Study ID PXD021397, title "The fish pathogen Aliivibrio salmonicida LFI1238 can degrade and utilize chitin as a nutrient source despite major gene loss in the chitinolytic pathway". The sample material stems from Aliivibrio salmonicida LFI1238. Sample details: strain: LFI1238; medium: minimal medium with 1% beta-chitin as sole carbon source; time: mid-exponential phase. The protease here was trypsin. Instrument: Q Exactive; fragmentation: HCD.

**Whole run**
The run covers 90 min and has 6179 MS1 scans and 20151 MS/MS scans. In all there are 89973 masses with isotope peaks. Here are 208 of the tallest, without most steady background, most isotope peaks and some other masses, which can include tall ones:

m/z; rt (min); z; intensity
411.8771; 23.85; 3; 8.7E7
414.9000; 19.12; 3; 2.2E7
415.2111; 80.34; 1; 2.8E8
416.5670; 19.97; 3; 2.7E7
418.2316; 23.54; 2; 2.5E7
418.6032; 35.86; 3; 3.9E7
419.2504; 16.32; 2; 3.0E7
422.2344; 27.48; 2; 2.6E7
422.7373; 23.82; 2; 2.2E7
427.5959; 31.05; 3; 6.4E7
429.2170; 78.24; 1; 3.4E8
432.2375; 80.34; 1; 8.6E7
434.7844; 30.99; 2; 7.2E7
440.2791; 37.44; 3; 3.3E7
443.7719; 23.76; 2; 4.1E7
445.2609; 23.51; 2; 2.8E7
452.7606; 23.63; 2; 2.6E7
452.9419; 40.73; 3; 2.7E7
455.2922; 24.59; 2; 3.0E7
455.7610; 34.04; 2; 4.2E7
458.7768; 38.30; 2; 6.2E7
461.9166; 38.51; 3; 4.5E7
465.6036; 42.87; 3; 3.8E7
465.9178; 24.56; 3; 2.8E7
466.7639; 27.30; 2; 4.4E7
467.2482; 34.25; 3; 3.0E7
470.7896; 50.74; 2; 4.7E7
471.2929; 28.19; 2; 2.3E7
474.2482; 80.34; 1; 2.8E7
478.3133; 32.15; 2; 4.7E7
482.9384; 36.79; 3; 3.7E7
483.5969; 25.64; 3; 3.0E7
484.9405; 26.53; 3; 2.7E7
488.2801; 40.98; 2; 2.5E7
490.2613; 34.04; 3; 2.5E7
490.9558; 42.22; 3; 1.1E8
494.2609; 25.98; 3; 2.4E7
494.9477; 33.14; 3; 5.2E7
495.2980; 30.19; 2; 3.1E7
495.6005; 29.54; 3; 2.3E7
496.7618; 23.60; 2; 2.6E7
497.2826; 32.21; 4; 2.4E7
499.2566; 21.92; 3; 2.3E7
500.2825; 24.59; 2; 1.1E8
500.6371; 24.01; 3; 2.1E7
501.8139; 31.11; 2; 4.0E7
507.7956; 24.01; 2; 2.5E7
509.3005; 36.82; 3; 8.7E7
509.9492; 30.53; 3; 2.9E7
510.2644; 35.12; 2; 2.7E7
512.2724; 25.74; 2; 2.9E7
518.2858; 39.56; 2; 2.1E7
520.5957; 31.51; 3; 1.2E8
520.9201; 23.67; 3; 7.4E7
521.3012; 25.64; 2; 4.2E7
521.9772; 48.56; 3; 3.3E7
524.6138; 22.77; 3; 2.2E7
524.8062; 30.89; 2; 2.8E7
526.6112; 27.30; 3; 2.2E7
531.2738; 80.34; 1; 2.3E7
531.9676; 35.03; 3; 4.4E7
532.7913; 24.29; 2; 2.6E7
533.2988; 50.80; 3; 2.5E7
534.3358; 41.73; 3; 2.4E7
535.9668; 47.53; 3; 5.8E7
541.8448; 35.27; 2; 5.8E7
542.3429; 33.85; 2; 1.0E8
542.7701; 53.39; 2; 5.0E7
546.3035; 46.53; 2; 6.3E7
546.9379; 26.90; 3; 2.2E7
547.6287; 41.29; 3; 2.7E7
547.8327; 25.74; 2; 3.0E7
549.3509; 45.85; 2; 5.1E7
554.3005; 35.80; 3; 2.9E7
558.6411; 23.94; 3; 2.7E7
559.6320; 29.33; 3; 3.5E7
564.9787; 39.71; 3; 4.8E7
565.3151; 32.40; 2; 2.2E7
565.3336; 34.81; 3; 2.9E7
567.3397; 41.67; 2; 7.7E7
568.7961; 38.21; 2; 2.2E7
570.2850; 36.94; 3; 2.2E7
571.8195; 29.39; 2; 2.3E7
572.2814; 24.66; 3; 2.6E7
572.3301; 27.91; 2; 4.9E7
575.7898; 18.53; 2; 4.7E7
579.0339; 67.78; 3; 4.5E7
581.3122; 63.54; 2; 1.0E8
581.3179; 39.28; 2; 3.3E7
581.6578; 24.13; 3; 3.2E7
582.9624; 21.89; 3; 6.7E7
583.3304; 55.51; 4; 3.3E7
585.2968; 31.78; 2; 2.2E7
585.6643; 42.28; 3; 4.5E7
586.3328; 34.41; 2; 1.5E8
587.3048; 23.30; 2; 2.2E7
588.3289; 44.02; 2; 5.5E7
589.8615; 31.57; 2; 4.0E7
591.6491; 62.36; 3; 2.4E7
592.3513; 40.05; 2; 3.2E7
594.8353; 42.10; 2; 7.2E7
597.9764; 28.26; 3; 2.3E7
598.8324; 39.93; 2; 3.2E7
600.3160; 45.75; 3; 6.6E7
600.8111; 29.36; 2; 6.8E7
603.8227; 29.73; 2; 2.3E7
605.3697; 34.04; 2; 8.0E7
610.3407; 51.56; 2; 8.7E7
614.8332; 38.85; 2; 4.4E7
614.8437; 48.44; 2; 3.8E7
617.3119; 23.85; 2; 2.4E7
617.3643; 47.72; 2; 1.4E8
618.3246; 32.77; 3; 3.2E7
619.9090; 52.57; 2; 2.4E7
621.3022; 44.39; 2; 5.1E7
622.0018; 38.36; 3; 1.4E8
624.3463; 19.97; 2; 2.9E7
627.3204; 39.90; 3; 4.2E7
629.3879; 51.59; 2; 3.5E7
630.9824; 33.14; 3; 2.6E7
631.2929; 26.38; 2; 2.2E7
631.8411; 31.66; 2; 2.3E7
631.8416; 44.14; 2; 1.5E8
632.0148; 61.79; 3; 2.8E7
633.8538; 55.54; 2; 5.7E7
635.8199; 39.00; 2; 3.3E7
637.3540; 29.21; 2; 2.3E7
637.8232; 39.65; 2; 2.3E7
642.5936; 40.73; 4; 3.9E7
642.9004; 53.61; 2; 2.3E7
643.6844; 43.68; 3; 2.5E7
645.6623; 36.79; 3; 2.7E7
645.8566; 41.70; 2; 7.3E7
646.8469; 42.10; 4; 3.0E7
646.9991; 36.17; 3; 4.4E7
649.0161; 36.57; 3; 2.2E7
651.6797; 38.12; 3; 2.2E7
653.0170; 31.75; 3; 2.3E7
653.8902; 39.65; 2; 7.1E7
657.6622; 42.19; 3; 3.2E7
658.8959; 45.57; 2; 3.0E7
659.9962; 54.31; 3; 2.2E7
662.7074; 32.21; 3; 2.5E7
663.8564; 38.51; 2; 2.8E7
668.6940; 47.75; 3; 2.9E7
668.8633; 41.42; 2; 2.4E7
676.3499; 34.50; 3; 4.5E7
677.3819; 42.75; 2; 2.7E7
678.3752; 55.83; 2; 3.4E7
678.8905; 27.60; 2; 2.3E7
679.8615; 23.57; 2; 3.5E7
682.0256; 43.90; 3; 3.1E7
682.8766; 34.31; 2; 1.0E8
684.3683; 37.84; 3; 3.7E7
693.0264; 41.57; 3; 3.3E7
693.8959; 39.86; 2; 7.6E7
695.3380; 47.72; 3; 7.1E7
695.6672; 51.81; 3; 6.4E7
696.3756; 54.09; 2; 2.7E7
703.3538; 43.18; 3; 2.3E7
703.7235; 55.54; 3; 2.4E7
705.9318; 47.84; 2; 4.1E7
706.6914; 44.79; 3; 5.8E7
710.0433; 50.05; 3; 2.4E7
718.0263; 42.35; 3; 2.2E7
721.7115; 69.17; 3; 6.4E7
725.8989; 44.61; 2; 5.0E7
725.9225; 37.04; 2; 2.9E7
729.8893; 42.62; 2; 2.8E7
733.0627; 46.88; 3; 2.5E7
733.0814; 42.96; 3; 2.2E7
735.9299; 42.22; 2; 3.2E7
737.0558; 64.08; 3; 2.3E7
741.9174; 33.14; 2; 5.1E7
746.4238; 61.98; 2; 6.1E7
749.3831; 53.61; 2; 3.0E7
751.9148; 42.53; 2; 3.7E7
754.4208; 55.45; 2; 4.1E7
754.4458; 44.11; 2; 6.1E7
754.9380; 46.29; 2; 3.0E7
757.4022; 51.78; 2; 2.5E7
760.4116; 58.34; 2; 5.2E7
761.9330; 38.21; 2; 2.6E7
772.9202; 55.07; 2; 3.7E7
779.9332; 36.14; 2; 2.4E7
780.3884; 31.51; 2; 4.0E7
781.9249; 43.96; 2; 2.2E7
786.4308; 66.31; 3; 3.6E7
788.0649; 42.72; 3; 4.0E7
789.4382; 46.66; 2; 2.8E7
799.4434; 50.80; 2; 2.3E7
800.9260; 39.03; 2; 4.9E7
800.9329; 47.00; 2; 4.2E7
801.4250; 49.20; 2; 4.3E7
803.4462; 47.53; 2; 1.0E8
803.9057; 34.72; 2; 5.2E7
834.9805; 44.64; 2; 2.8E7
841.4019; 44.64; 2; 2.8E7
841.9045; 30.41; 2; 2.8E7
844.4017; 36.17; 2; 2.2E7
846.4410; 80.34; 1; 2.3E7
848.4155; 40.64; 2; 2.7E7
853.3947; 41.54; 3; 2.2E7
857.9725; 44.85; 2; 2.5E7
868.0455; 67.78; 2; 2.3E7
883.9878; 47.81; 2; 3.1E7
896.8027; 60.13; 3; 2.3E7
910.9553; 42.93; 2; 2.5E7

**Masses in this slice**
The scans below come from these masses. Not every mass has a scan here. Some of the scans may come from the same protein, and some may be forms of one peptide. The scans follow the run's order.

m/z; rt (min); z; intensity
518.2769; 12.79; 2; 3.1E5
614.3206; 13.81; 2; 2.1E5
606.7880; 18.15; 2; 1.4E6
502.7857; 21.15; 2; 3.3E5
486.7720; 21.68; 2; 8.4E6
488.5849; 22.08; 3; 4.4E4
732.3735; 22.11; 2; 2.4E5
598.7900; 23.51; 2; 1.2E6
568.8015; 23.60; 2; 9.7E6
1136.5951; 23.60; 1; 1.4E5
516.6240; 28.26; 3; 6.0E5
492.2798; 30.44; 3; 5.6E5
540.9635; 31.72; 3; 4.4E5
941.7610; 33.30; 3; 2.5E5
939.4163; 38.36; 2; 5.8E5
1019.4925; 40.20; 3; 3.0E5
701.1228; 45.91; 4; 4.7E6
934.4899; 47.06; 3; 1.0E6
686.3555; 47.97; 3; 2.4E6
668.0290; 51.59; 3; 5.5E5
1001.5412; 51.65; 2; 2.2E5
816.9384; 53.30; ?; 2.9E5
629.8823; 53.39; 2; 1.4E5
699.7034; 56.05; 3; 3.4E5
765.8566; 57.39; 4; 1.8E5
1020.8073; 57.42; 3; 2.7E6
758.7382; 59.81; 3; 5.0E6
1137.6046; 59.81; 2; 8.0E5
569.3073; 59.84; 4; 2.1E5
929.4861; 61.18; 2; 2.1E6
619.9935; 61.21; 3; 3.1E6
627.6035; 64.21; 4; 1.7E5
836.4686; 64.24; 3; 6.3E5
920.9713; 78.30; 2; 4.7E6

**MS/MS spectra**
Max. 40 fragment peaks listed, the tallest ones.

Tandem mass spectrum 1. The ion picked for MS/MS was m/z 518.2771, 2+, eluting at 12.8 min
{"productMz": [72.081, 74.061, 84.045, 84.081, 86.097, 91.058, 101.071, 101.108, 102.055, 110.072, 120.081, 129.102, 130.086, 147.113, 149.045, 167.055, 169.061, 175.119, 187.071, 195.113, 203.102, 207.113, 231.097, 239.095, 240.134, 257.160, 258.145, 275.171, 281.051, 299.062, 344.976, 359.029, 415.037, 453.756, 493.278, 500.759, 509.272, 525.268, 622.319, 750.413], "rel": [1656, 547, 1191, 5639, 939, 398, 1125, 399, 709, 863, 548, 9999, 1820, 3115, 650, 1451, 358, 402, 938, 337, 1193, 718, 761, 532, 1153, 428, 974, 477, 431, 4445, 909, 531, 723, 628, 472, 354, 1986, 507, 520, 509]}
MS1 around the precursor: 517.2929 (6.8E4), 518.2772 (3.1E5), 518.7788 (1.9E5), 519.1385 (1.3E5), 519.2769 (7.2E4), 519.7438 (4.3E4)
Leading candidate: EGVKEFAQK
Assignment confidence: 0.99
Interpreted peaks:
72.081 V immonium
84.045 E-H2O immonium
84.081 K-NH3 immonium
101.071 Q immonium
101.108 K immonium
102.055 a1
120.081 F immonium
129.102 y1-H2O
130.086 y1-NH3
147.113 y1
169.061 b2-H2O
187.071 b2
257.160 y2-H2O
258.145 a3
275.171 y2
453.756 y8++
493.278 y4
509.272 prec-H2O++
525.268 b5-H2O
622.319 y5
750.413 y6

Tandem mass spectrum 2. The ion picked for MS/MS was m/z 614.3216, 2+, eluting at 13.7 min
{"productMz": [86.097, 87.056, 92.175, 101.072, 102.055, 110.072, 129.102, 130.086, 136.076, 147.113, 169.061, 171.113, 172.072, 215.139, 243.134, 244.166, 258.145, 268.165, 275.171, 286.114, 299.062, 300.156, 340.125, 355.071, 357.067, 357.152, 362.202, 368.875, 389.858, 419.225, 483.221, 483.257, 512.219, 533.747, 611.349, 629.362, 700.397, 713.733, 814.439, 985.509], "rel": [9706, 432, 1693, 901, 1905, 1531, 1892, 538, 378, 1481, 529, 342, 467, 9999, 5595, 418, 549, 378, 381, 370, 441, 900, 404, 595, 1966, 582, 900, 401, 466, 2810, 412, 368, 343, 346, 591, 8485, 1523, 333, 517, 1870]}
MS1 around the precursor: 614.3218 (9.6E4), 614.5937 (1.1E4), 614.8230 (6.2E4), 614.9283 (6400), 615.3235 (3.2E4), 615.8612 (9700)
Leading candidate: LEGNNAPLGSQK
Assignment confidence: 0.99
Interpreted peaks:
86.097 L/I immonium
87.056 N immonium
101.072 Q immonium
102.055 E immonium
129.102 y1-H2O
130.086 y1-NH3
147.113 y1
171.113 internal LG
172.072 internal GN
215.139 a2
243.134 b2
258.145 y2-NH3
268.165 internal PLG
275.171 y2
286.114 internal GNN
300.156 b3
357.152 internal GNNA
362.202 y3
419.225 y4
483.257 internal PLGSQ
611.349 y6-H2O
629.362 y6
700.397 y7
814.439 y8
985.509 y10

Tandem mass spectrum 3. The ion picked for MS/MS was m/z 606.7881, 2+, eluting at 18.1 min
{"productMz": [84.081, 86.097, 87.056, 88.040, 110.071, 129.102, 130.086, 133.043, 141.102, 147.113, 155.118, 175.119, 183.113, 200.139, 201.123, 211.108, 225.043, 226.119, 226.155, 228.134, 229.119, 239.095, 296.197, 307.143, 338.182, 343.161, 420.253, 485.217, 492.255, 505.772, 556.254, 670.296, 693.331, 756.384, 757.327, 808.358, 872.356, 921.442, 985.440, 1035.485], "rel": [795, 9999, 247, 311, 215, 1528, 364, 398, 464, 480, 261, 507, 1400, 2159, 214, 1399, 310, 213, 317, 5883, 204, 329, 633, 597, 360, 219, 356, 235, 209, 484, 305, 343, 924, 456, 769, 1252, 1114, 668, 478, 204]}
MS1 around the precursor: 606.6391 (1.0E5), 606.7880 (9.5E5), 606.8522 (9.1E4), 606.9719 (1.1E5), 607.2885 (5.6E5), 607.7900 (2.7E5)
Leading candidate: INIDSNAM[Oxidation]YR
Assignment confidence: 0.99
Interpreted peaks:
86.097 L/I immonium
87.056 N immonium
88.040 D immonium
175.119 y1
200.139 a2
201.123 internal ID-CO
211.108 b2-NH3
228.134 b2
229.119 internal ID
338.182 y2
343.161 internal NID
485.217 y3
492.255 y4-CH4SO
556.254 y4
670.296 y5
693.331 y6-CH4SO
757.327 y6
808.358 y7-CH4SO
872.356 y7
921.442 y8-CH4SO
985.440 y8
1035.485 y9-CH4SO

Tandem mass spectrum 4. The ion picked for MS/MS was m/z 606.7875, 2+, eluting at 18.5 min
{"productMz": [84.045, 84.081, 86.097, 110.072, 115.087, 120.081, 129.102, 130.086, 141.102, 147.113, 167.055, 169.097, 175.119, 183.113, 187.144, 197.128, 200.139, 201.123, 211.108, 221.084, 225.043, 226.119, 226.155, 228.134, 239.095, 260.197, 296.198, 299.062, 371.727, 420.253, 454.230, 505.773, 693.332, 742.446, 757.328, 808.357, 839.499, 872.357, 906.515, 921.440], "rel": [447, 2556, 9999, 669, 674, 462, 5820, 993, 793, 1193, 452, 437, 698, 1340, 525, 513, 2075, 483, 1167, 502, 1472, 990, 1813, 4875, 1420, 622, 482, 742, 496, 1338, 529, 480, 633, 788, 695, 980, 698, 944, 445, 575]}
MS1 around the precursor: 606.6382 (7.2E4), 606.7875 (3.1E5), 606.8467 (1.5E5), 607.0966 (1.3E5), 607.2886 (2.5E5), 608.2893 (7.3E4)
The same precursor as scan 3 and at about the same time. Recurring here: that scan's b2, y1, y6 and y7.
Leading candidate: INIDSNAM[Oxidation]YR
Assignment confidence: 0.90
Interpreted peaks:
86.097 L/I immonium
175.119 y1
200.139 a2
211.108 b2-NH3
228.134 b2
693.332 y6-CH4SO
757.328 y6
808.357 y7-CH4SO
872.357 y7
921.440 y8-CH4SO

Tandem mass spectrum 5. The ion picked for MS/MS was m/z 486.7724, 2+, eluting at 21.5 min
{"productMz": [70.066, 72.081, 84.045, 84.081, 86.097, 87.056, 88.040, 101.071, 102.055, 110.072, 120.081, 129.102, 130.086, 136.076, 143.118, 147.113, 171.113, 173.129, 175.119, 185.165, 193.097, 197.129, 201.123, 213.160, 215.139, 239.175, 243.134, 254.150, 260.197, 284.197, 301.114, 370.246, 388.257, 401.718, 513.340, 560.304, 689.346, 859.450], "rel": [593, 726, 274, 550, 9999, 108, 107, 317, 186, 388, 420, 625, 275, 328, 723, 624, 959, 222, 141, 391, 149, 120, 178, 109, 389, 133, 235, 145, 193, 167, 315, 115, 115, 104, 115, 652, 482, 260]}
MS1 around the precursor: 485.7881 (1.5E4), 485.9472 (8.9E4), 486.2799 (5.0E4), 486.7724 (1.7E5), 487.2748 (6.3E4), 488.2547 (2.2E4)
Leading candidate: LGLEGDQIK
Assignment confidence: 0.99
Interpreted peaks:
84.045 E-H2O immonium
84.081 K-NH3 immonium
86.097 L/I immonium
88.040 D immonium
101.071 Q immonium
102.055 E immonium
129.102 y1-H2O
130.086 y1-NH3
143.118 a2
147.113 y1
171.113 b2
215.139 internal LE-CO
243.134 internal LE
260.197 y2
284.197 b3
301.114 internal GDQ
370.246 y3-H2O
388.257 y3
401.718 y7++
560.304 y5
689.346 y6
859.450 y8

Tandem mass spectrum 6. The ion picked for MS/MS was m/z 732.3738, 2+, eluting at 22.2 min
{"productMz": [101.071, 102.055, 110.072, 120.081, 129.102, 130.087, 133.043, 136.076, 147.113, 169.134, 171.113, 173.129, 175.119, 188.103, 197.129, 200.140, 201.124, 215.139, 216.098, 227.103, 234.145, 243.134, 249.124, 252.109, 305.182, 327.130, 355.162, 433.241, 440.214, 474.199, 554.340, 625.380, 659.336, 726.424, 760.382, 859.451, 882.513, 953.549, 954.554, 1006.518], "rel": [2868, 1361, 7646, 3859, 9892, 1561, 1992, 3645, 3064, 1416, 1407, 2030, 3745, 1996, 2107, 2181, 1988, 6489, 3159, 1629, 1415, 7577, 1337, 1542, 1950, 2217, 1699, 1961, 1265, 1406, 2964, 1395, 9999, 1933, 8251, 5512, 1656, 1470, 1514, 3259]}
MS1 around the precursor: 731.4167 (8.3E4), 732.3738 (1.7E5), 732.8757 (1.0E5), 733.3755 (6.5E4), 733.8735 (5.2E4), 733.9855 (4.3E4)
Leading candidate: IENTFVTPEQASK
Assignment confidence: 0.99
Interpreted peaks:
101.071 Q immonium
102.055 E immonium
120.081 F immonium
129.102 y1-H2O
130.087 y1-NH3
147.113 y1
173.129 internal VT-CO
188.103 internal NT-CO
201.124 internal VT
215.139 a2
216.098 internal NT
227.103 internal PE
234.145 y2
243.134 b2
249.124 internal TF
305.182 y3
355.162 internal PEQ
433.241 y4
440.214 b4-H2O
659.336 y6
760.382 y7
859.451 y8
1006.518 y9
Probably mixed in: HNVTKPVVSYIAGVTAPPGKR, charge 3, m/z 731.08; its peaks: y1 175.119, b2 252.109, y5 554.340, y6 625.380, y7 726.424, y9 882.513, y10 953.549

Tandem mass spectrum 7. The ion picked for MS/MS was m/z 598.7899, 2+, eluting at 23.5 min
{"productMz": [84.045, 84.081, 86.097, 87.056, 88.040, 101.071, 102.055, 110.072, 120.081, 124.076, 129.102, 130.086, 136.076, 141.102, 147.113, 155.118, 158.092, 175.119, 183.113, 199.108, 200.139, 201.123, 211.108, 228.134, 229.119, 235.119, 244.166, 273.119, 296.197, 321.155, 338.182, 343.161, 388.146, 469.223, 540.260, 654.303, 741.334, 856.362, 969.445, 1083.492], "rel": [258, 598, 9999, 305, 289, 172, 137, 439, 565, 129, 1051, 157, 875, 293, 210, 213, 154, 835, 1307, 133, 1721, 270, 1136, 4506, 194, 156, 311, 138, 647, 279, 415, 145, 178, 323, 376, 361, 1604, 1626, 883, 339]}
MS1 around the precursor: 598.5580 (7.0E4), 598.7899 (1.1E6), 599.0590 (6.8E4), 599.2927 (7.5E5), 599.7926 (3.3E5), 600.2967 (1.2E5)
Relative to scan 4, this peptide measures about 16.00 Da lighter. Shared peaks include that scan's b2 and y1. Shifted by that mass: scan 4's y6 to 741.334, y7 to 856.362.
Leading candidate: INIDSNAMYR
Assignment confidence: 0.99
Interpreted peaks:
86.097 L/I immonium
87.056 N immonium
88.040 D immonium
136.076 Y immonium
158.092 y1-NH3
175.119 y1
200.139 a2
201.123 internal ID-CO
211.108 b2-NH3
228.134 b2
229.119 internal ID
273.119 internal SNA
321.155 y2-NH3
338.182 y2
343.161 internal NID
388.146 internal DSNA
469.223 y3
540.260 y4
654.303 y5
741.334 y6
856.362 y7
969.445 y8
1083.492 y9

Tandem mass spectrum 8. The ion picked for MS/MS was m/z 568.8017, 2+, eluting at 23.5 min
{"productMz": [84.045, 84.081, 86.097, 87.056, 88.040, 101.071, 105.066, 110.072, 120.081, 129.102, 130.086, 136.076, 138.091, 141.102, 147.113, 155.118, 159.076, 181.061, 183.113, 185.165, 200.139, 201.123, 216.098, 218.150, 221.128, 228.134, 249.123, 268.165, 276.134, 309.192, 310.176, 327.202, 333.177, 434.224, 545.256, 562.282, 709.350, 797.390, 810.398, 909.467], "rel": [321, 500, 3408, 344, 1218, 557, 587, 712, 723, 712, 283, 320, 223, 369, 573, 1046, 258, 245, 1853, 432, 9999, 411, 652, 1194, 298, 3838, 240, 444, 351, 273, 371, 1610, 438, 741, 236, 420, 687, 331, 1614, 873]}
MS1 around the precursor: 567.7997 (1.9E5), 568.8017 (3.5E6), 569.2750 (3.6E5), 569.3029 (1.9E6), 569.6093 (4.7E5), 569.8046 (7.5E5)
Leading candidate: NLVTFQTDAK
Assignment confidence: 0.99
Interpreted peaks:
84.045 Q-NH3 immonium
84.081 K-NH3 immonium
86.097 L/I immonium
87.056 a1
88.040 D immonium
101.071 Q immonium
120.081 F immonium
129.102 y1-H2O
130.086 y1-NH3
147.113 y1
200.139 a2
201.123 y2-NH3
218.150 y2
221.128 internal TF-CO
228.134 b2
249.123 internal TF
276.134 internal FQ
309.192 b3-H2O
310.176 b3-NH3
327.202 b3
333.177 y3
434.224 y4
545.256 y5-NH3
562.282 y5
709.350 y6
810.398 y7
909.467 y8

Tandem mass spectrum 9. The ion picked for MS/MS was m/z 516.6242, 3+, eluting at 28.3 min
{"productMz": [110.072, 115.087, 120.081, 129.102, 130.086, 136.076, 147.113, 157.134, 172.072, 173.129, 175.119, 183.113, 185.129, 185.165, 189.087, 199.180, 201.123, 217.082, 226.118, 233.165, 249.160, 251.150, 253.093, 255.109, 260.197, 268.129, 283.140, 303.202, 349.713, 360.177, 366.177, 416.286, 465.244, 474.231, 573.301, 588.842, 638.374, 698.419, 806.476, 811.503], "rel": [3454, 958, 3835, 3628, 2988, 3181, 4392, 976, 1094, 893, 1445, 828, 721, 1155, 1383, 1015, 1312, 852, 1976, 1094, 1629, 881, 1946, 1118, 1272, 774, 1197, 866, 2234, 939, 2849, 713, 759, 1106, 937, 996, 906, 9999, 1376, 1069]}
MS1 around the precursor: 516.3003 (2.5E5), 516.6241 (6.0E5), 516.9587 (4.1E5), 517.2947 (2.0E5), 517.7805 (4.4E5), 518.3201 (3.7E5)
Leading candidate: NGTVIDHIPANIGVK
Assignment confidence: 0.99
Interpreted peaks:
110.072 H immonium
129.102 y1-H2O
130.086 y1-NH3
147.113 y1
172.072 b2
173.129 internal TV-CO
183.113 internal TV-H2O
201.123 internal TV
251.150 internal HI
253.093 internal DH
255.109 b3-H2O
283.140 internal PAN
303.202 y3
349.713 y7++
360.177 b7-H2O++
366.177 internal IDH
416.286 y4
465.244 b9-H2O++
588.842 y11++
638.374 y12++
698.419 y7
811.503 y8

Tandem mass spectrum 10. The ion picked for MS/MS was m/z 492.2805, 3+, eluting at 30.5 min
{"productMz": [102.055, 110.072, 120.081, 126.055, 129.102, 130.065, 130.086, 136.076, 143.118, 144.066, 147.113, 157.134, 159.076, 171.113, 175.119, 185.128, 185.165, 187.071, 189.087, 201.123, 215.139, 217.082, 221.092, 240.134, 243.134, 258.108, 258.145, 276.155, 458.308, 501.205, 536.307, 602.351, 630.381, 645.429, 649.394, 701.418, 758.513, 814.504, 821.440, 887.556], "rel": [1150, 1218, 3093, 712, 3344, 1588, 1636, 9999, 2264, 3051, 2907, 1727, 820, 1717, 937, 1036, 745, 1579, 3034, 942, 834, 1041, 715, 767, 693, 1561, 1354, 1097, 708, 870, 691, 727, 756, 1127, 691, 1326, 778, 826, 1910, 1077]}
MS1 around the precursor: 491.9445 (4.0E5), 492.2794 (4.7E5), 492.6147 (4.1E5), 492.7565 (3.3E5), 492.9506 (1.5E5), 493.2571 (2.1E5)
Leading candidate: LGLEGDQIKQFVK
Assignment confidence: 0.90
Interpreted peaks:
102.055 E immonium
120.081 F immonium
129.102 y1-H2O
130.086 y1-NH3
143.118 a2
147.113 y1
171.113 b2
649.394 y5

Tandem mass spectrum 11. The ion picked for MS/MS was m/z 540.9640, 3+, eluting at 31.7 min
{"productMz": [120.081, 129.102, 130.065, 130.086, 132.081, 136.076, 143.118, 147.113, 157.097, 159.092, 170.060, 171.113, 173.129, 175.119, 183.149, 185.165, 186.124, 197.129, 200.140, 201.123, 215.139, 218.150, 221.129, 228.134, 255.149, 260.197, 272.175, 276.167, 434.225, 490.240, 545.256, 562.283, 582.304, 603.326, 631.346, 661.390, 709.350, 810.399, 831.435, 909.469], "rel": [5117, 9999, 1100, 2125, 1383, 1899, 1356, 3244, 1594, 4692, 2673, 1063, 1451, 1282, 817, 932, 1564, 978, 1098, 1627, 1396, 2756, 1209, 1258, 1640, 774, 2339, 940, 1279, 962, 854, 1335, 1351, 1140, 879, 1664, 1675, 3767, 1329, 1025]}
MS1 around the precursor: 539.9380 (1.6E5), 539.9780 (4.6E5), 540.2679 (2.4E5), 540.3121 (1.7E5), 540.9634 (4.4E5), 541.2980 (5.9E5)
Against scan 8, the neutral mass is about 484.28 Da heavier. The peaks in common include that scan's y1, y2, y4, y5, y6, y7 and y8.
Leading candidate: WLGKNLVTFQTDAK
Assignment confidence: 0.99
Interpreted peaks:
120.081 F immonium
129.102 y1-H2O
130.086 y1-NH3
143.118 internal LG-CO
147.113 y1
159.092 W immonium
171.113 internal LG
186.124 internal GK
200.140 y2-H2O
201.123 y2-NH3
218.150 y2
228.134 internal NL
272.175 a2
434.225 y4
545.256 y5-NH3
562.283 y5
582.304 b5-NH3
709.350 y6
810.399 y7
909.469 y8

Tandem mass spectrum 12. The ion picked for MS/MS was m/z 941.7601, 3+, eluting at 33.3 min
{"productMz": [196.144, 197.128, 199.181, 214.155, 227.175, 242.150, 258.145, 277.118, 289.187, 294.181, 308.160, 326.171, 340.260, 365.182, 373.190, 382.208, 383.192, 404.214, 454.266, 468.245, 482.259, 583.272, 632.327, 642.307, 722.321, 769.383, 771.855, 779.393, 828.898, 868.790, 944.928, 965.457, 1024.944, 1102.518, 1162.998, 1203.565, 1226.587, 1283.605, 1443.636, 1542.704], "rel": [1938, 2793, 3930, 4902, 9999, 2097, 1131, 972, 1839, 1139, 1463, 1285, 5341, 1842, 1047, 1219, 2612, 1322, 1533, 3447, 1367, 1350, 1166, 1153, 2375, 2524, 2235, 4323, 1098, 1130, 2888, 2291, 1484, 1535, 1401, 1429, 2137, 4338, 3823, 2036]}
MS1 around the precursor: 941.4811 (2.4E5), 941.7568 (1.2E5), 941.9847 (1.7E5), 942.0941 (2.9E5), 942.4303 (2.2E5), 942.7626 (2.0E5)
Leading candidate: QITGVFEC[Carbamidomethyl]PNSNC[Carbamidomethyl]ITHGEPVDSSFK
Assignment confidence: 0.90
Interpreted peaks:
214.155 a2
242.150 b2
258.145 internal TGV
294.181 y2
326.171 b3-NH3
382.208 b4-H2O
383.192 b4-NH3
468.245 y4
482.259 b5-NH3
583.272 y5
779.393 y7
944.928 y17++
965.457 y9
1024.944 y18++
1102.518 y10
1162.998 y20++
1203.565 y11
Probably mixed in: LLIVC[Carbamidomethyl]GPC[Carbamidomethyl]SIHDIDAAK, charge 2, m/z 941.48; its peaks: b2 227.175, y3 289.187, b3 340.260, y4 404.214, y6 632.327, y7 769.383, y11 1226.587, y12 1283.605, y13 1443.636, y14 1542.704

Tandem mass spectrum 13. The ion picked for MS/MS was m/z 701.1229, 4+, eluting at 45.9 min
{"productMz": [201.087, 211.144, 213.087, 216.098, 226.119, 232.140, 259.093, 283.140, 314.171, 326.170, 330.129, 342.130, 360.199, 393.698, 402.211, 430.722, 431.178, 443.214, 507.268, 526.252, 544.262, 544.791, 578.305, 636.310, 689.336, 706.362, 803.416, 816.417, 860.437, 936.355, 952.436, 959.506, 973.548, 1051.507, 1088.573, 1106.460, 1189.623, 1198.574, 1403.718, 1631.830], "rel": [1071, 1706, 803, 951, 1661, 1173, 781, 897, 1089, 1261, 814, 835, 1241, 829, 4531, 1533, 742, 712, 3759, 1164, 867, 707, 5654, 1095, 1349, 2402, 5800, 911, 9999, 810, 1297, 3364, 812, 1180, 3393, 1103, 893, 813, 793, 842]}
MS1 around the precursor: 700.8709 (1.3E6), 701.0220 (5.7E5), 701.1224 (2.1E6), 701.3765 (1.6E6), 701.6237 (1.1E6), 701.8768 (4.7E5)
Leading candidate: IAEETPELIHQAAIDPLVGPQAFQGR isolated at M+1
Assignment confidence: 0.99
Interpreted peaks:
201.087 internal AE
211.144 internal PL
213.087 internal DP
226.119 internal PQ
232.140 y2
259.093 internal EE
283.140 internal GPQ
314.171 b3
326.170 internal IDP
330.129 internal AEE
360.199 y3
393.698 y7-NH3++
402.211 y7++
430.722 y8++
431.178 internal AEET
443.214 b4
507.268 y4
526.252 b5-H2O
544.262 b5
578.305 y5
689.336 y6-NH3
706.362 y6
803.416 y7
816.417 b15++
860.437 y8
959.506 y9
1403.718 b13
1631.830 b15

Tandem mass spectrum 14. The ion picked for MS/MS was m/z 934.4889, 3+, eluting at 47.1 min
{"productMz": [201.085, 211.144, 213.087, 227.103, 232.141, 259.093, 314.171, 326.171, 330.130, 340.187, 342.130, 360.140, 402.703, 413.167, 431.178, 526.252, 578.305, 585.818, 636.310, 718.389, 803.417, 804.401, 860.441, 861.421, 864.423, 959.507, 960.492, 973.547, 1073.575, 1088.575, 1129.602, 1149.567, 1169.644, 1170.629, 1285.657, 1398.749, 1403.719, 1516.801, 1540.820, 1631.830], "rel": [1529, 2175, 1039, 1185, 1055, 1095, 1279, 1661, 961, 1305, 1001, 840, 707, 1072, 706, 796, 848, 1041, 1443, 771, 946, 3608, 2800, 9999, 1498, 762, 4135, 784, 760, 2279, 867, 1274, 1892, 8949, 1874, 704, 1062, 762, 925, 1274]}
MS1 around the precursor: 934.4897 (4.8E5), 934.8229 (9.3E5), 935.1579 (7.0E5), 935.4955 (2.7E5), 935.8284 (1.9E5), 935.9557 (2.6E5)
Leading candidate: IAEETPELIHQAAIDPLVGPQ[Deamidated]AFQGR
Assignment confidence: 0.85
Interpreted peaks:
201.085 internal AE
211.144 internal PL
213.087 internal DP
227.103 internal PE
232.141 y2
259.093 internal EE
314.171 b3
326.171 internal IDP
330.130 internal AEE
340.187 internal PEL
342.130 internal EET-H2O
360.140 internal EET
402.703 y7++
431.178 internal AEET
526.252 b5-H2O
578.305 y5
585.818 y11++
718.389 internal PELIHQ
804.401 y7
861.421 y8
960.492 y9
1073.575 y10
1129.602 y21++
1170.629 y11
1285.657 y12
1398.749 y13
1403.719 b13
1516.801 b14
1540.820 y15
1631.830 b15

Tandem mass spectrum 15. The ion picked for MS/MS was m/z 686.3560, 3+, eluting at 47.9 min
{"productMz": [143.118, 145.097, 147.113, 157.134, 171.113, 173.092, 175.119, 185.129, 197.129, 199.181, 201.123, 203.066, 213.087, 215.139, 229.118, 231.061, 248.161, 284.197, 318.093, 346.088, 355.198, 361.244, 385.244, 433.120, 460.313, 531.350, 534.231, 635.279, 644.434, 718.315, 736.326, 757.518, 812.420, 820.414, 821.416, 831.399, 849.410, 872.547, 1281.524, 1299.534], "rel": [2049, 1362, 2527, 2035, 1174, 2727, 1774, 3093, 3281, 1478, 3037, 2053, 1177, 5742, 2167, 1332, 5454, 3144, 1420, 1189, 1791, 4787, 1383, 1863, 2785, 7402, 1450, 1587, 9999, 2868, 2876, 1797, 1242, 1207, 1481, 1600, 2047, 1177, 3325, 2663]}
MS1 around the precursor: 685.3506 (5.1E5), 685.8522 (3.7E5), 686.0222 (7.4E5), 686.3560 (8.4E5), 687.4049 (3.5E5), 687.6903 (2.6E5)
Leading candidate: unassigned

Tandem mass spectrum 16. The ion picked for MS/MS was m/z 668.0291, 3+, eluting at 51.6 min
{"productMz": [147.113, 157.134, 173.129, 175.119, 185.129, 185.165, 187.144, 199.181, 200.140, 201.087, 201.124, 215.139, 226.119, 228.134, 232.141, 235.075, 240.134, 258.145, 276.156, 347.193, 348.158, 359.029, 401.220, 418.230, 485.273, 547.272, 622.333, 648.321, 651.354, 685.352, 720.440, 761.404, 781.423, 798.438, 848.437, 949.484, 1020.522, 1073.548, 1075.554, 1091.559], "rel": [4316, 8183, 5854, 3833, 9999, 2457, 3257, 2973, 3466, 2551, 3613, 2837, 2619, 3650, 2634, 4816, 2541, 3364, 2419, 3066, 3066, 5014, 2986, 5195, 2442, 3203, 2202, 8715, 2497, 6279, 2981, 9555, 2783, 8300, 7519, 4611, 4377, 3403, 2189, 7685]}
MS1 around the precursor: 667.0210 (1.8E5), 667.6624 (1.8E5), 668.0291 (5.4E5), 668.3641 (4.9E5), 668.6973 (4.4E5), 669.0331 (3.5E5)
Leading candidate: LAESGLNIIAATSLTEAAEK
Assignment confidence: 0.99
Interpreted peaks:
147.113 y1
157.134 a2
173.129 internal SL-CO
185.129 b2
187.144 internal LT-CO
200.140 internal LN-CO
201.087 internal AE
201.124 internal SL
215.139 internal LT
228.134 internal LN
258.145 y2-H2O
276.156 y2
347.193 y3
418.230 y4
547.272 y5
648.321 y6
685.352 b7
761.404 y7
798.438 b8
848.437 y8
949.484 y9
1020.522 y10
1073.548 y11-H2O
1091.559 y11

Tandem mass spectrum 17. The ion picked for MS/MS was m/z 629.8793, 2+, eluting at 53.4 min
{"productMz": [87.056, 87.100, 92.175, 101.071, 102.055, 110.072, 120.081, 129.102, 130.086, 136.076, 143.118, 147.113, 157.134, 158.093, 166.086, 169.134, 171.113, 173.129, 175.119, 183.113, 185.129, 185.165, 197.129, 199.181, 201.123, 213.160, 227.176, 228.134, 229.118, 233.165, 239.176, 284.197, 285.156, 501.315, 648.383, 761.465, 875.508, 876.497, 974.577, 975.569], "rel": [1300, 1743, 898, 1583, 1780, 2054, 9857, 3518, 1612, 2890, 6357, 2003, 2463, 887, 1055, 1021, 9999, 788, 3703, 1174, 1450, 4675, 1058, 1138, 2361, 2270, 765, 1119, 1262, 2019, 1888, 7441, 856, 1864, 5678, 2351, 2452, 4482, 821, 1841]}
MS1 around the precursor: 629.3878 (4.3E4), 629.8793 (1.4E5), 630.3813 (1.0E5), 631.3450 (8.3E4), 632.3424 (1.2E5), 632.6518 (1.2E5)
Leading candidate: AVLVN[Deamidated]IFGGIVR
Assignment confidence: 0.98
Interpreted peaks:
120.081 F immonium
143.118 a2
158.093 y1-NH3
171.113 b2
175.119 y1
185.165 internal VL-CO
201.123 internal N[Deamidated]I-CO
213.160 internal VL
228.134 internal GGI
229.118 internal N[Deamidated]I
284.197 b3
501.315 y5
648.383 y6
761.465 y7
876.497 y8
975.569 y9

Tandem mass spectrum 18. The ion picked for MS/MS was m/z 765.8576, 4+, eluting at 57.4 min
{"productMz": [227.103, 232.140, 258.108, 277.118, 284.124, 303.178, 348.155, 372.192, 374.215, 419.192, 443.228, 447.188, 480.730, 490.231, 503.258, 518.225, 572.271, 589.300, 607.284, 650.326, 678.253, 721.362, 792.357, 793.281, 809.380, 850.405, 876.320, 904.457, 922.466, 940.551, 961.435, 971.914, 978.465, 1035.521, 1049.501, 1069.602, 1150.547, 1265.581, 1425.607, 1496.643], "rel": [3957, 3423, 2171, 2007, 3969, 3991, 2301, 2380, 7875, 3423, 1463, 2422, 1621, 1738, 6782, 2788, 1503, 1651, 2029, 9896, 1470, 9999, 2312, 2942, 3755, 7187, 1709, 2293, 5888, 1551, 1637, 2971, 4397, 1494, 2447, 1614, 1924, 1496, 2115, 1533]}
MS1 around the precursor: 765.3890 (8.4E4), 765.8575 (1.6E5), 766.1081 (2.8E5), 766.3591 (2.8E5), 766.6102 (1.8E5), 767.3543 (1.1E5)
Leading candidate: QLFAEYGLPVPEGYAC[Carbamidomethyl]DTAQEAFEAAGR
Assignment confidence: 0.99
Interpreted peaks:
227.103 internal PE
232.140 y2
258.108 internal QE
277.118 internal FE
284.124 internal PEG
303.178 y3
348.155 internal FAE
372.192 b3-NH3
374.215 y4
419.192 internal AFEA
443.228 b4-NH3
447.188 internal PEGY
480.730 y9-H2O++
503.258 y5
518.225 internal PEGYA
572.271 b5-NH3
589.300 b5
650.326 y6
678.253 internal PEGYAC[Carbamidomethyl]
721.362 y7
792.357 b7-NH3
809.380 b7
850.405 y8
904.457 b8-H2O
922.466 b8
961.435 y9-NH3
971.914 y18++
978.465 y9
1049.501 y10
1150.547 y11
1265.581 y12
1425.607 y13
1496.643 y14

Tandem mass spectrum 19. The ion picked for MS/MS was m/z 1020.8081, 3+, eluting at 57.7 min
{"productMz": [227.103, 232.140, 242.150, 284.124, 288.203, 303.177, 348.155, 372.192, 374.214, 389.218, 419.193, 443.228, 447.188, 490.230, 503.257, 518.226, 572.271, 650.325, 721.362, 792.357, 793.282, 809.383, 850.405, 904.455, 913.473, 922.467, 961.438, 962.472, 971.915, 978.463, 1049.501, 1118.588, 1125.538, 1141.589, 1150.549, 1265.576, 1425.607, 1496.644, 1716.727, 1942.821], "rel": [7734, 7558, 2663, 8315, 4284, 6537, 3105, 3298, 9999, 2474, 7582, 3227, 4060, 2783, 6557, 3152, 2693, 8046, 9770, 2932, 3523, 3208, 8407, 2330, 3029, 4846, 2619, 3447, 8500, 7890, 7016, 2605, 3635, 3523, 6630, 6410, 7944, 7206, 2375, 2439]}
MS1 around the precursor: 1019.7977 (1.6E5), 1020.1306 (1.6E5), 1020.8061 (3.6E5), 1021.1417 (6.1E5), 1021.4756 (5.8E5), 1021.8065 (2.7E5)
Same neutral mass as scan 18, in a different charge state and at about the same time. Recurring here: that scan's y8, y9, y10, y11, y12, y13, y14 and y18++.
Leading candidate: QLFAEYGLPVPEGYAC[Carbamidomethyl]DTAQEAFEAAGR
Assignment confidence: 0.99
Interpreted peaks:
227.103 internal PE
232.140 y2
242.150 b2
284.124 internal PEG
303.177 y3
348.155 internal FAE
372.192 b3-NH3
374.214 y4
389.218 b3
419.193 internal AFEA
443.228 b4-NH3
447.188 internal PEGY
503.257 y5
518.226 internal PEGYA
572.271 b5-NH3
650.325 y6
721.362 y7
792.357 b7-NH3
809.383 b7
850.405 y8
904.455 b8-H2O
922.467 b8
961.438 y9-NH3
971.915 y18++
978.463 y9
1049.501 y10
1118.588 b10
1150.549 y11
1265.576 y12
1425.607 y13
1496.644 y14
1716.727 y16
1942.821 y18

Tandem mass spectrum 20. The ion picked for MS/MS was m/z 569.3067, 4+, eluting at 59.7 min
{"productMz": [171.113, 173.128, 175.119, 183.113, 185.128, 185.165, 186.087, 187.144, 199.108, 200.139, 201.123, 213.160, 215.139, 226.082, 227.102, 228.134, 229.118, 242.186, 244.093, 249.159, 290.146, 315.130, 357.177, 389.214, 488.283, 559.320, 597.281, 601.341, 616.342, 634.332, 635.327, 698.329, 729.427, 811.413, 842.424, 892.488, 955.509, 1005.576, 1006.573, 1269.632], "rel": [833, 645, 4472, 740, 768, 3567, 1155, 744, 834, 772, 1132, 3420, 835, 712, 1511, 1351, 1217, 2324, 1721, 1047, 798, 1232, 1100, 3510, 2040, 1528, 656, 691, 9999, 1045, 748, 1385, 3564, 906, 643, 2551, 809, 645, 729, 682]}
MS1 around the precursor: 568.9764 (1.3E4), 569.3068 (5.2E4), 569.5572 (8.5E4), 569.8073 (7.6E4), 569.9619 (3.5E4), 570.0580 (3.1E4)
Leading candidate: VLVEEASNIANELYLGAVVDR
Assignment confidence: 0.99
Interpreted peaks:
171.113 internal LG
175.119 y1
185.128 internal IA
185.165 a2
186.087 internal AN
200.139 internal NI-CO
201.123 internal VE-CO
213.160 b2
226.082 internal NE-H2O
228.134 internal NI
229.118 internal VE
244.093 internal NE
290.146 y2
315.130 internal ANE
357.177 internal NEL
389.214 y3
488.283 y4
559.320 y5
616.342 y6
729.427 y7
842.424 b8
892.488 y8
955.509 b9
1005.576 y9
1006.573 y9 iso1
1269.632 b12

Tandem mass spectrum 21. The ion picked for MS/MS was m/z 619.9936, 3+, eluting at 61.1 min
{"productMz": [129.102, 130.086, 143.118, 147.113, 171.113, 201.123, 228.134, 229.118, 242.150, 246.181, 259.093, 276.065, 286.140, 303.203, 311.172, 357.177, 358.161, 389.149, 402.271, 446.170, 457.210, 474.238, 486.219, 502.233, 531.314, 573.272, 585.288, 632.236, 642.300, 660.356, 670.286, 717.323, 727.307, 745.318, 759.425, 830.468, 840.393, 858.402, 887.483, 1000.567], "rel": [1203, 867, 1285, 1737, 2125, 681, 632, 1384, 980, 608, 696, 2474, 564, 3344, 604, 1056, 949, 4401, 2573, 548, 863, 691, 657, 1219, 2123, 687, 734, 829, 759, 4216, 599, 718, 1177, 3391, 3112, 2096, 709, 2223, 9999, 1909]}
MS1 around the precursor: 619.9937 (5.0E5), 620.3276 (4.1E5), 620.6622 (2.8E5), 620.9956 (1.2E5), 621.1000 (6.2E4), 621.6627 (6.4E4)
Leading candidate: C[Carbamidomethyl]DLIADGIIGAVEEVGVK
Assignment confidence: 0.99
Interpreted peaks:
129.102 y1-H2O
130.086 y1-NH3
143.118 internal GI-CO
147.113 y1
171.113 internal GI
201.123 internal DL-CO
228.134 internal GAV
229.118 internal DL
242.150 internal IGA
246.181 y2
259.093 internal EE
276.065 b2
286.140 internal DGI
303.203 y3
357.177 internal IADG
358.161 internal VEE
389.149 b3
402.271 y4
474.238 a4
502.233 b4
531.314 y5
573.272 b5
660.356 y6
670.286 b6-H2O
717.323 a7
727.307 b7-H2O
745.318 b7
759.425 y7
830.468 y8
840.393 b8-H2O
858.402 b8
887.483 y9
1000.567 y10

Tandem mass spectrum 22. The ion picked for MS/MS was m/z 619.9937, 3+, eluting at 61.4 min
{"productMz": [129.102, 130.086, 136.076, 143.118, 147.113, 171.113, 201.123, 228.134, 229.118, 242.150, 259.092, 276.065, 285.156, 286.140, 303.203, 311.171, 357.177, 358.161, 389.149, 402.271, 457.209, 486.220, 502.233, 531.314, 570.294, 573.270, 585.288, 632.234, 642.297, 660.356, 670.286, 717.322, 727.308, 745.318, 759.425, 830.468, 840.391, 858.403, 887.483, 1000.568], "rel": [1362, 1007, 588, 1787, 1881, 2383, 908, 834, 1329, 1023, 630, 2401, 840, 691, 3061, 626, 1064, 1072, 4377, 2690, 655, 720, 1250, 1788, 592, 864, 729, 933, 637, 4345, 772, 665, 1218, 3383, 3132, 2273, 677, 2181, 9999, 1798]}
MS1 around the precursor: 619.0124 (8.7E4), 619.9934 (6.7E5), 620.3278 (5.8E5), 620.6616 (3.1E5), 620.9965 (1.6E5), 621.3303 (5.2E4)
Same precursor as scan 21 and at about the same time. Shared peaks include scan 21's y3, y4, y5, y6, y7, y8, y9 and y10.
Leading candidate: C[Carbamidomethyl]DLIADGIIGAVEEVGVK
Assignment confidence: 0.99
Interpreted peaks:
129.102 y1-H2O
130.086 y1-NH3
143.118 internal GI-CO
147.113 y1
171.113 internal GI
201.123 internal DL-CO
228.134 internal GAV
229.118 internal DL
242.150 internal IGA
259.092 internal EE
276.065 b2
286.140 internal DGI
303.203 y3
357.177 internal IADG
358.161 internal VEE
389.149 b3
402.271 y4
502.233 b4
531.314 y5
573.270 b5
660.356 y6
670.286 b6-H2O
717.322 a7
727.308 b7-H2O
745.318 b7
759.425 y7
830.468 y8
840.391 b8-H2O
858.403 b8
887.483 y9
1000.568 y10

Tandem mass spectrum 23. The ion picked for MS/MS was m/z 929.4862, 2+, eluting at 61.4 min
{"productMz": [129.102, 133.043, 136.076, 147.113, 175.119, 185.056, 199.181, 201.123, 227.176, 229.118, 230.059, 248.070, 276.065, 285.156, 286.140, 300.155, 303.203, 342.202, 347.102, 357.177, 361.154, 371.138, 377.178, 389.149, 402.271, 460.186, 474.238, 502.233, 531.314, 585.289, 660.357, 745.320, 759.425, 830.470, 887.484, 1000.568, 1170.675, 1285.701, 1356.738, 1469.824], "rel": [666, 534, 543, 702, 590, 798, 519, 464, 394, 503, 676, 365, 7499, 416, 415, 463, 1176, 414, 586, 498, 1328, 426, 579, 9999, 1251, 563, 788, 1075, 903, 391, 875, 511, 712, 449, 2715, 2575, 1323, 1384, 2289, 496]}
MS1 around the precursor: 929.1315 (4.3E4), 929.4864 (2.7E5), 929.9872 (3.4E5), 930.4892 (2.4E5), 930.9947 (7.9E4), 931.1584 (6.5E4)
The same neutral mass as scan 21, in a different charge state and at about the same time. The peaks in common include that scan's y3, y4, y5, y6, y7, y8, y9 and y10.
Leading candidate: C[Carbamidomethyl]DLIADGIIGAVEEVGVK
Assignment confidence: 0.99
Interpreted peaks:
129.102 y1-H2O
133.043 a1
147.113 y1
199.181 internal LI-CO
201.123 internal DL-CO
227.176 internal LI
229.118 internal DL
248.070 a2
276.065 b2
286.140 internal DGI
300.155 internal IAD
303.203 y3
342.202 internal DLI
357.177 internal IADG
361.154 a3
371.138 b3-H2O
389.149 b3
402.271 y4
474.238 a4
502.233 b4
531.314 y5
660.357 y6
745.320 b7
759.425 y7
830.470 y8
887.484 y9
1000.568 y10
1170.675 y12
1285.701 y13
1356.738 y14
1469.824 y15

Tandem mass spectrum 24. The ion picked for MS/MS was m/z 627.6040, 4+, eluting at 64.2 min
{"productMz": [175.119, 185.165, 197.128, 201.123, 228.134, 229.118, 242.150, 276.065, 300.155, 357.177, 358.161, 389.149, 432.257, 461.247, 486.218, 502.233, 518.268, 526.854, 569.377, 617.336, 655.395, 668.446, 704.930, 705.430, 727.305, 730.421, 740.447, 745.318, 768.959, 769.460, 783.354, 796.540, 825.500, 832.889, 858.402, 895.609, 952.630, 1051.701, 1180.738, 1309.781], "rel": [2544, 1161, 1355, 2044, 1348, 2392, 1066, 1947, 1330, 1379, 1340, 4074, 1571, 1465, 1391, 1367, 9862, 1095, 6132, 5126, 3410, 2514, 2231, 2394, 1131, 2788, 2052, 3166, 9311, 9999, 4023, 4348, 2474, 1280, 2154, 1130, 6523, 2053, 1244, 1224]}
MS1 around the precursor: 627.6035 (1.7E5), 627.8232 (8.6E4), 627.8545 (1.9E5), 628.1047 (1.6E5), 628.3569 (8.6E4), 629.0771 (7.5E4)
Against scan 22, this peptide measures about 649.43 Da heavier. Recurring here: scan 22's b2, b3, b4, b7 and b8. Moved by the same mass: scan 22's y1 to 796.540 (y7 here), y3 to 952.630 (y9 here), y4 to 1051.701 (y10 here), y5 to 1180.738 (y11 here), y6 to 1309.781 (y12 here).
Leading candidate: C[Carbamidomethyl]DLIADGIIGAVEEVGVKVPVVVR
Assignment confidence: 0.99
Interpreted peaks:
175.119 y1
197.128 internal VP
201.123 internal DL-CO
228.134 internal GAV
229.118 internal DL
242.150 internal IGA
276.065 b2
300.155 internal IAD
357.177 internal IADG
358.161 internal VEE
389.149 b3
502.233 b4
569.377 y5
655.395 y12++
668.446 y6
704.930 y13++
705.430 y13++ iso1
727.305 b7-H2O
740.447 y14++
745.318 b7
768.959 y15++
769.460 y15++ iso1
796.540 y7
825.500 y16++
858.402 b8
895.609 y8
952.630 y9
1051.701 y10
1180.738 y11
1309.781 y12

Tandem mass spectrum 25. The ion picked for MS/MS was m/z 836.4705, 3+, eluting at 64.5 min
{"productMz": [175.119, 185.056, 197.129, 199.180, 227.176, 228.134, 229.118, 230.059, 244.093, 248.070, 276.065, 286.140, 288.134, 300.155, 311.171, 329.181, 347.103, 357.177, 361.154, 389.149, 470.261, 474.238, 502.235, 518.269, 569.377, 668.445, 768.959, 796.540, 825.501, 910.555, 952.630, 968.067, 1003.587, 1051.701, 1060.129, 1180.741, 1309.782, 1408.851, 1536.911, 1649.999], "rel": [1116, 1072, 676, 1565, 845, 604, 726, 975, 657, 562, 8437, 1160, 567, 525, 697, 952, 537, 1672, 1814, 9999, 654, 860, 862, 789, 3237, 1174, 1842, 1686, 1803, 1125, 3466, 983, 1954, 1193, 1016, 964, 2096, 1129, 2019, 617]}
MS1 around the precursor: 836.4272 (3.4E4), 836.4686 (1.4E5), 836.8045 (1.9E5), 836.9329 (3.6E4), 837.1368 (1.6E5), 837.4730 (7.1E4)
Same neutral mass as scan 24, at another charge and at about the same time. Shared peaks include scan 24's y6, y7, y9, y10, y11, y12, y15++ and y16++.
Leading candidate: C[Carbamidomethyl]DLIADGIIGAVEEVGVKVPVVVR
Assignment confidence: 0.99
Interpreted peaks:
175.119 y1
197.129 internal VP
199.180 internal LI-CO
227.176 internal LI
228.134 internal GAV
229.118 internal DL
244.093 internal ADG
248.070 a2
276.065 b2
286.140 internal DGI
300.155 internal IAD
357.177 internal IADG
361.154 a3
389.149 b3
474.238 a4
502.235 b4
569.377 y5
668.445 y6
768.959 y15++
796.540 y7
825.501 y16++
910.555 y18++
952.630 y9
968.067 y19++
1003.587 y20++
1051.701 y10
1060.129 y21++
1180.741 y11
1309.782 y12
1408.851 y13
1536.911 y15
1649.999 y16

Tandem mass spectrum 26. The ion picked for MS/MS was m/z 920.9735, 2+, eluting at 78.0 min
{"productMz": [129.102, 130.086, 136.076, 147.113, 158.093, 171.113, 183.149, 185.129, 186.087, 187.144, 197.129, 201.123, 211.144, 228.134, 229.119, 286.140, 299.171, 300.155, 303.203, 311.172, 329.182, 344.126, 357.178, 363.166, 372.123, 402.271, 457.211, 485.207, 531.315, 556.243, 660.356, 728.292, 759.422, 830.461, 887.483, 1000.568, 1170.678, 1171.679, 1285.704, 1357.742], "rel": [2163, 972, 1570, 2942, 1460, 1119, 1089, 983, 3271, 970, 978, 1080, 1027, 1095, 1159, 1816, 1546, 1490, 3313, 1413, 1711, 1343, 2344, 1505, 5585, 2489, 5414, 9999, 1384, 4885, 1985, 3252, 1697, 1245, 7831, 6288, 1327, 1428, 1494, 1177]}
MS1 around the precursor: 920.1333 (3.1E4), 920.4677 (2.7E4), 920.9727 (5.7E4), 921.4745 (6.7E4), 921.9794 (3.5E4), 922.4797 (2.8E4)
Against scan 23, the neutral mass is about 17.03 Da lighter. Shared peaks include that scan's y5, y6, y7, y8, y9, y10, y12 and y13. Moved by the same mass: that scan's b3 to 372.123, b4 to 485.207, b7 to 728.292.
Leading candidate: C[Pyro-carbamidomethyl]DLIADGIIGAVEEVGVK
Assignment confidence: 0.70
Interpreted peaks:
129.102 y1-H2O
130.086 y1-NH3
147.113 y1
171.113 internal GI
185.129 internal IA
201.123 internal DL-CO
228.134 internal GAV
229.119 internal DL
286.140 internal DGI
300.155 internal IAD
303.203 y3
344.126 a3
357.178 internal IADG
372.123 b3
402.271 y4
457.211 a4
485.207 b4
531.315 y5
556.243 b5
660.356 y6
728.292 b7
759.422 y7
830.461 y8
887.483 y9
1000.568 y10
1170.678 y12
1171.679 y12 iso1
1285.704 y13

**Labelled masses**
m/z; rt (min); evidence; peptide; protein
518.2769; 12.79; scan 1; EGVKEFAQK; sucC
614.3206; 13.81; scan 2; LEGNNAPLGSQK; sucC
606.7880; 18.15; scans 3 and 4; INIDSNAM[Oxidation]YR; sucC
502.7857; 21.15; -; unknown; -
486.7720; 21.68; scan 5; LGLEGDQIK; sucC
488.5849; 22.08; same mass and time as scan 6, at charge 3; IENTFVTPEQASK; pyrI
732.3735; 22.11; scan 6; IENTFVTPEQASK; pyrI
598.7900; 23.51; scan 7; INIDSNAMYR; sucC
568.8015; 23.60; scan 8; NLVTFQTDAK; sucC
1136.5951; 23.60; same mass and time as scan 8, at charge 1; NLVTFQTDAK; sucC
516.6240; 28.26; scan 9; NGTVIDHIPANIGVK; pyrI
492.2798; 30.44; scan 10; LGLEGDQIKQFVK; sucC
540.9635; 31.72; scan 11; WLGKNLVTFQTDAK; sucC
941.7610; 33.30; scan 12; QITGVFEC[Carbamidomethyl]PNSNC[Carbamidomethyl]ITHGEPVDSSFK; pyrI
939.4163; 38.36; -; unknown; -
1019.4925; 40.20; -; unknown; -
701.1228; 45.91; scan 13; IAEETPELIHQAAIDPLVGPQAFQGR isolated at M+1; sucC
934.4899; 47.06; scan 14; IAEETPELIHQAAIDPLVGPQ[Deamidated]AFQGR; sucC
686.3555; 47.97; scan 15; unknown; -
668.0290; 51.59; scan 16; LAESGLNIIAATSLTEAAEK; sucC
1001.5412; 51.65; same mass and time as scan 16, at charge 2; LAESGLNIIAATSLTEAAEK; sucC
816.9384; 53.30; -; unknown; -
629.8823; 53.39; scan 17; AVLVN[Deamidated]IFGGIVR; sucC
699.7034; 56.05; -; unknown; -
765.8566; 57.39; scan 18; QLFAEYGLPVPEGYAC[Carbamidomethyl]DTAQEAFEAAGR; sucC
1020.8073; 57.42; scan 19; QLFAEYGLPVPEGYAC[Carbamidomethyl]DTAQEAFEAAGR; sucC
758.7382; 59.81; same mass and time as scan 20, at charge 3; VLVEEASNIANELYLGAVVDR; sucC
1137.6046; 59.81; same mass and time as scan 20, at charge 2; VLVEEASNIANELYLGAVVDR; sucC
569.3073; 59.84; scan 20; VLVEEASNIANELYLGAVVDR; sucC
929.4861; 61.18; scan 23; C[Carbamidomethyl]DLIADGIIGAVEEVGVK; sucC
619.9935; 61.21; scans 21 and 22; C[Carbamidomethyl]DLIADGIIGAVEEVGVK; sucC
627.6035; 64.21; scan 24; C[Carbamidomethyl]DLIADGIIGAVEEVGVKVPVVVR; sucC
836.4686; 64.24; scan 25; C[Carbamidomethyl]DLIADGIIGAVEEVGVKVPVVVR; sucC
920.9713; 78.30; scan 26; C[Pyro-carbamidomethyl]DLIADGIIGAVEEVGVK (uncertain); sucC, if the peptide is right

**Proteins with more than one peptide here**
- Scans 1, 2, 3, 4, 5, 7, 8, 10, 11, 13, 14, 16, 17, 18, 19, 20, 21, 22, 23, 24 and 25: 14 peptides of Succinate--CoA ligase [ADP-forming] subunit beta (sucC, B6EHV6). These scans cover residues 10-37, 67-89, 96-116, 136-161, 167-179, 216-225 and 313-380 of its 388 residues. Scan 26 may belong here too.
- Scans 6, 9 and 12: 3 peptides of Aspartate carbamoyltransferase regulatory chain (pyrI, B6EMC2). These scans cover residues 14-28, 61-73 and 102-126 of its 154 residues.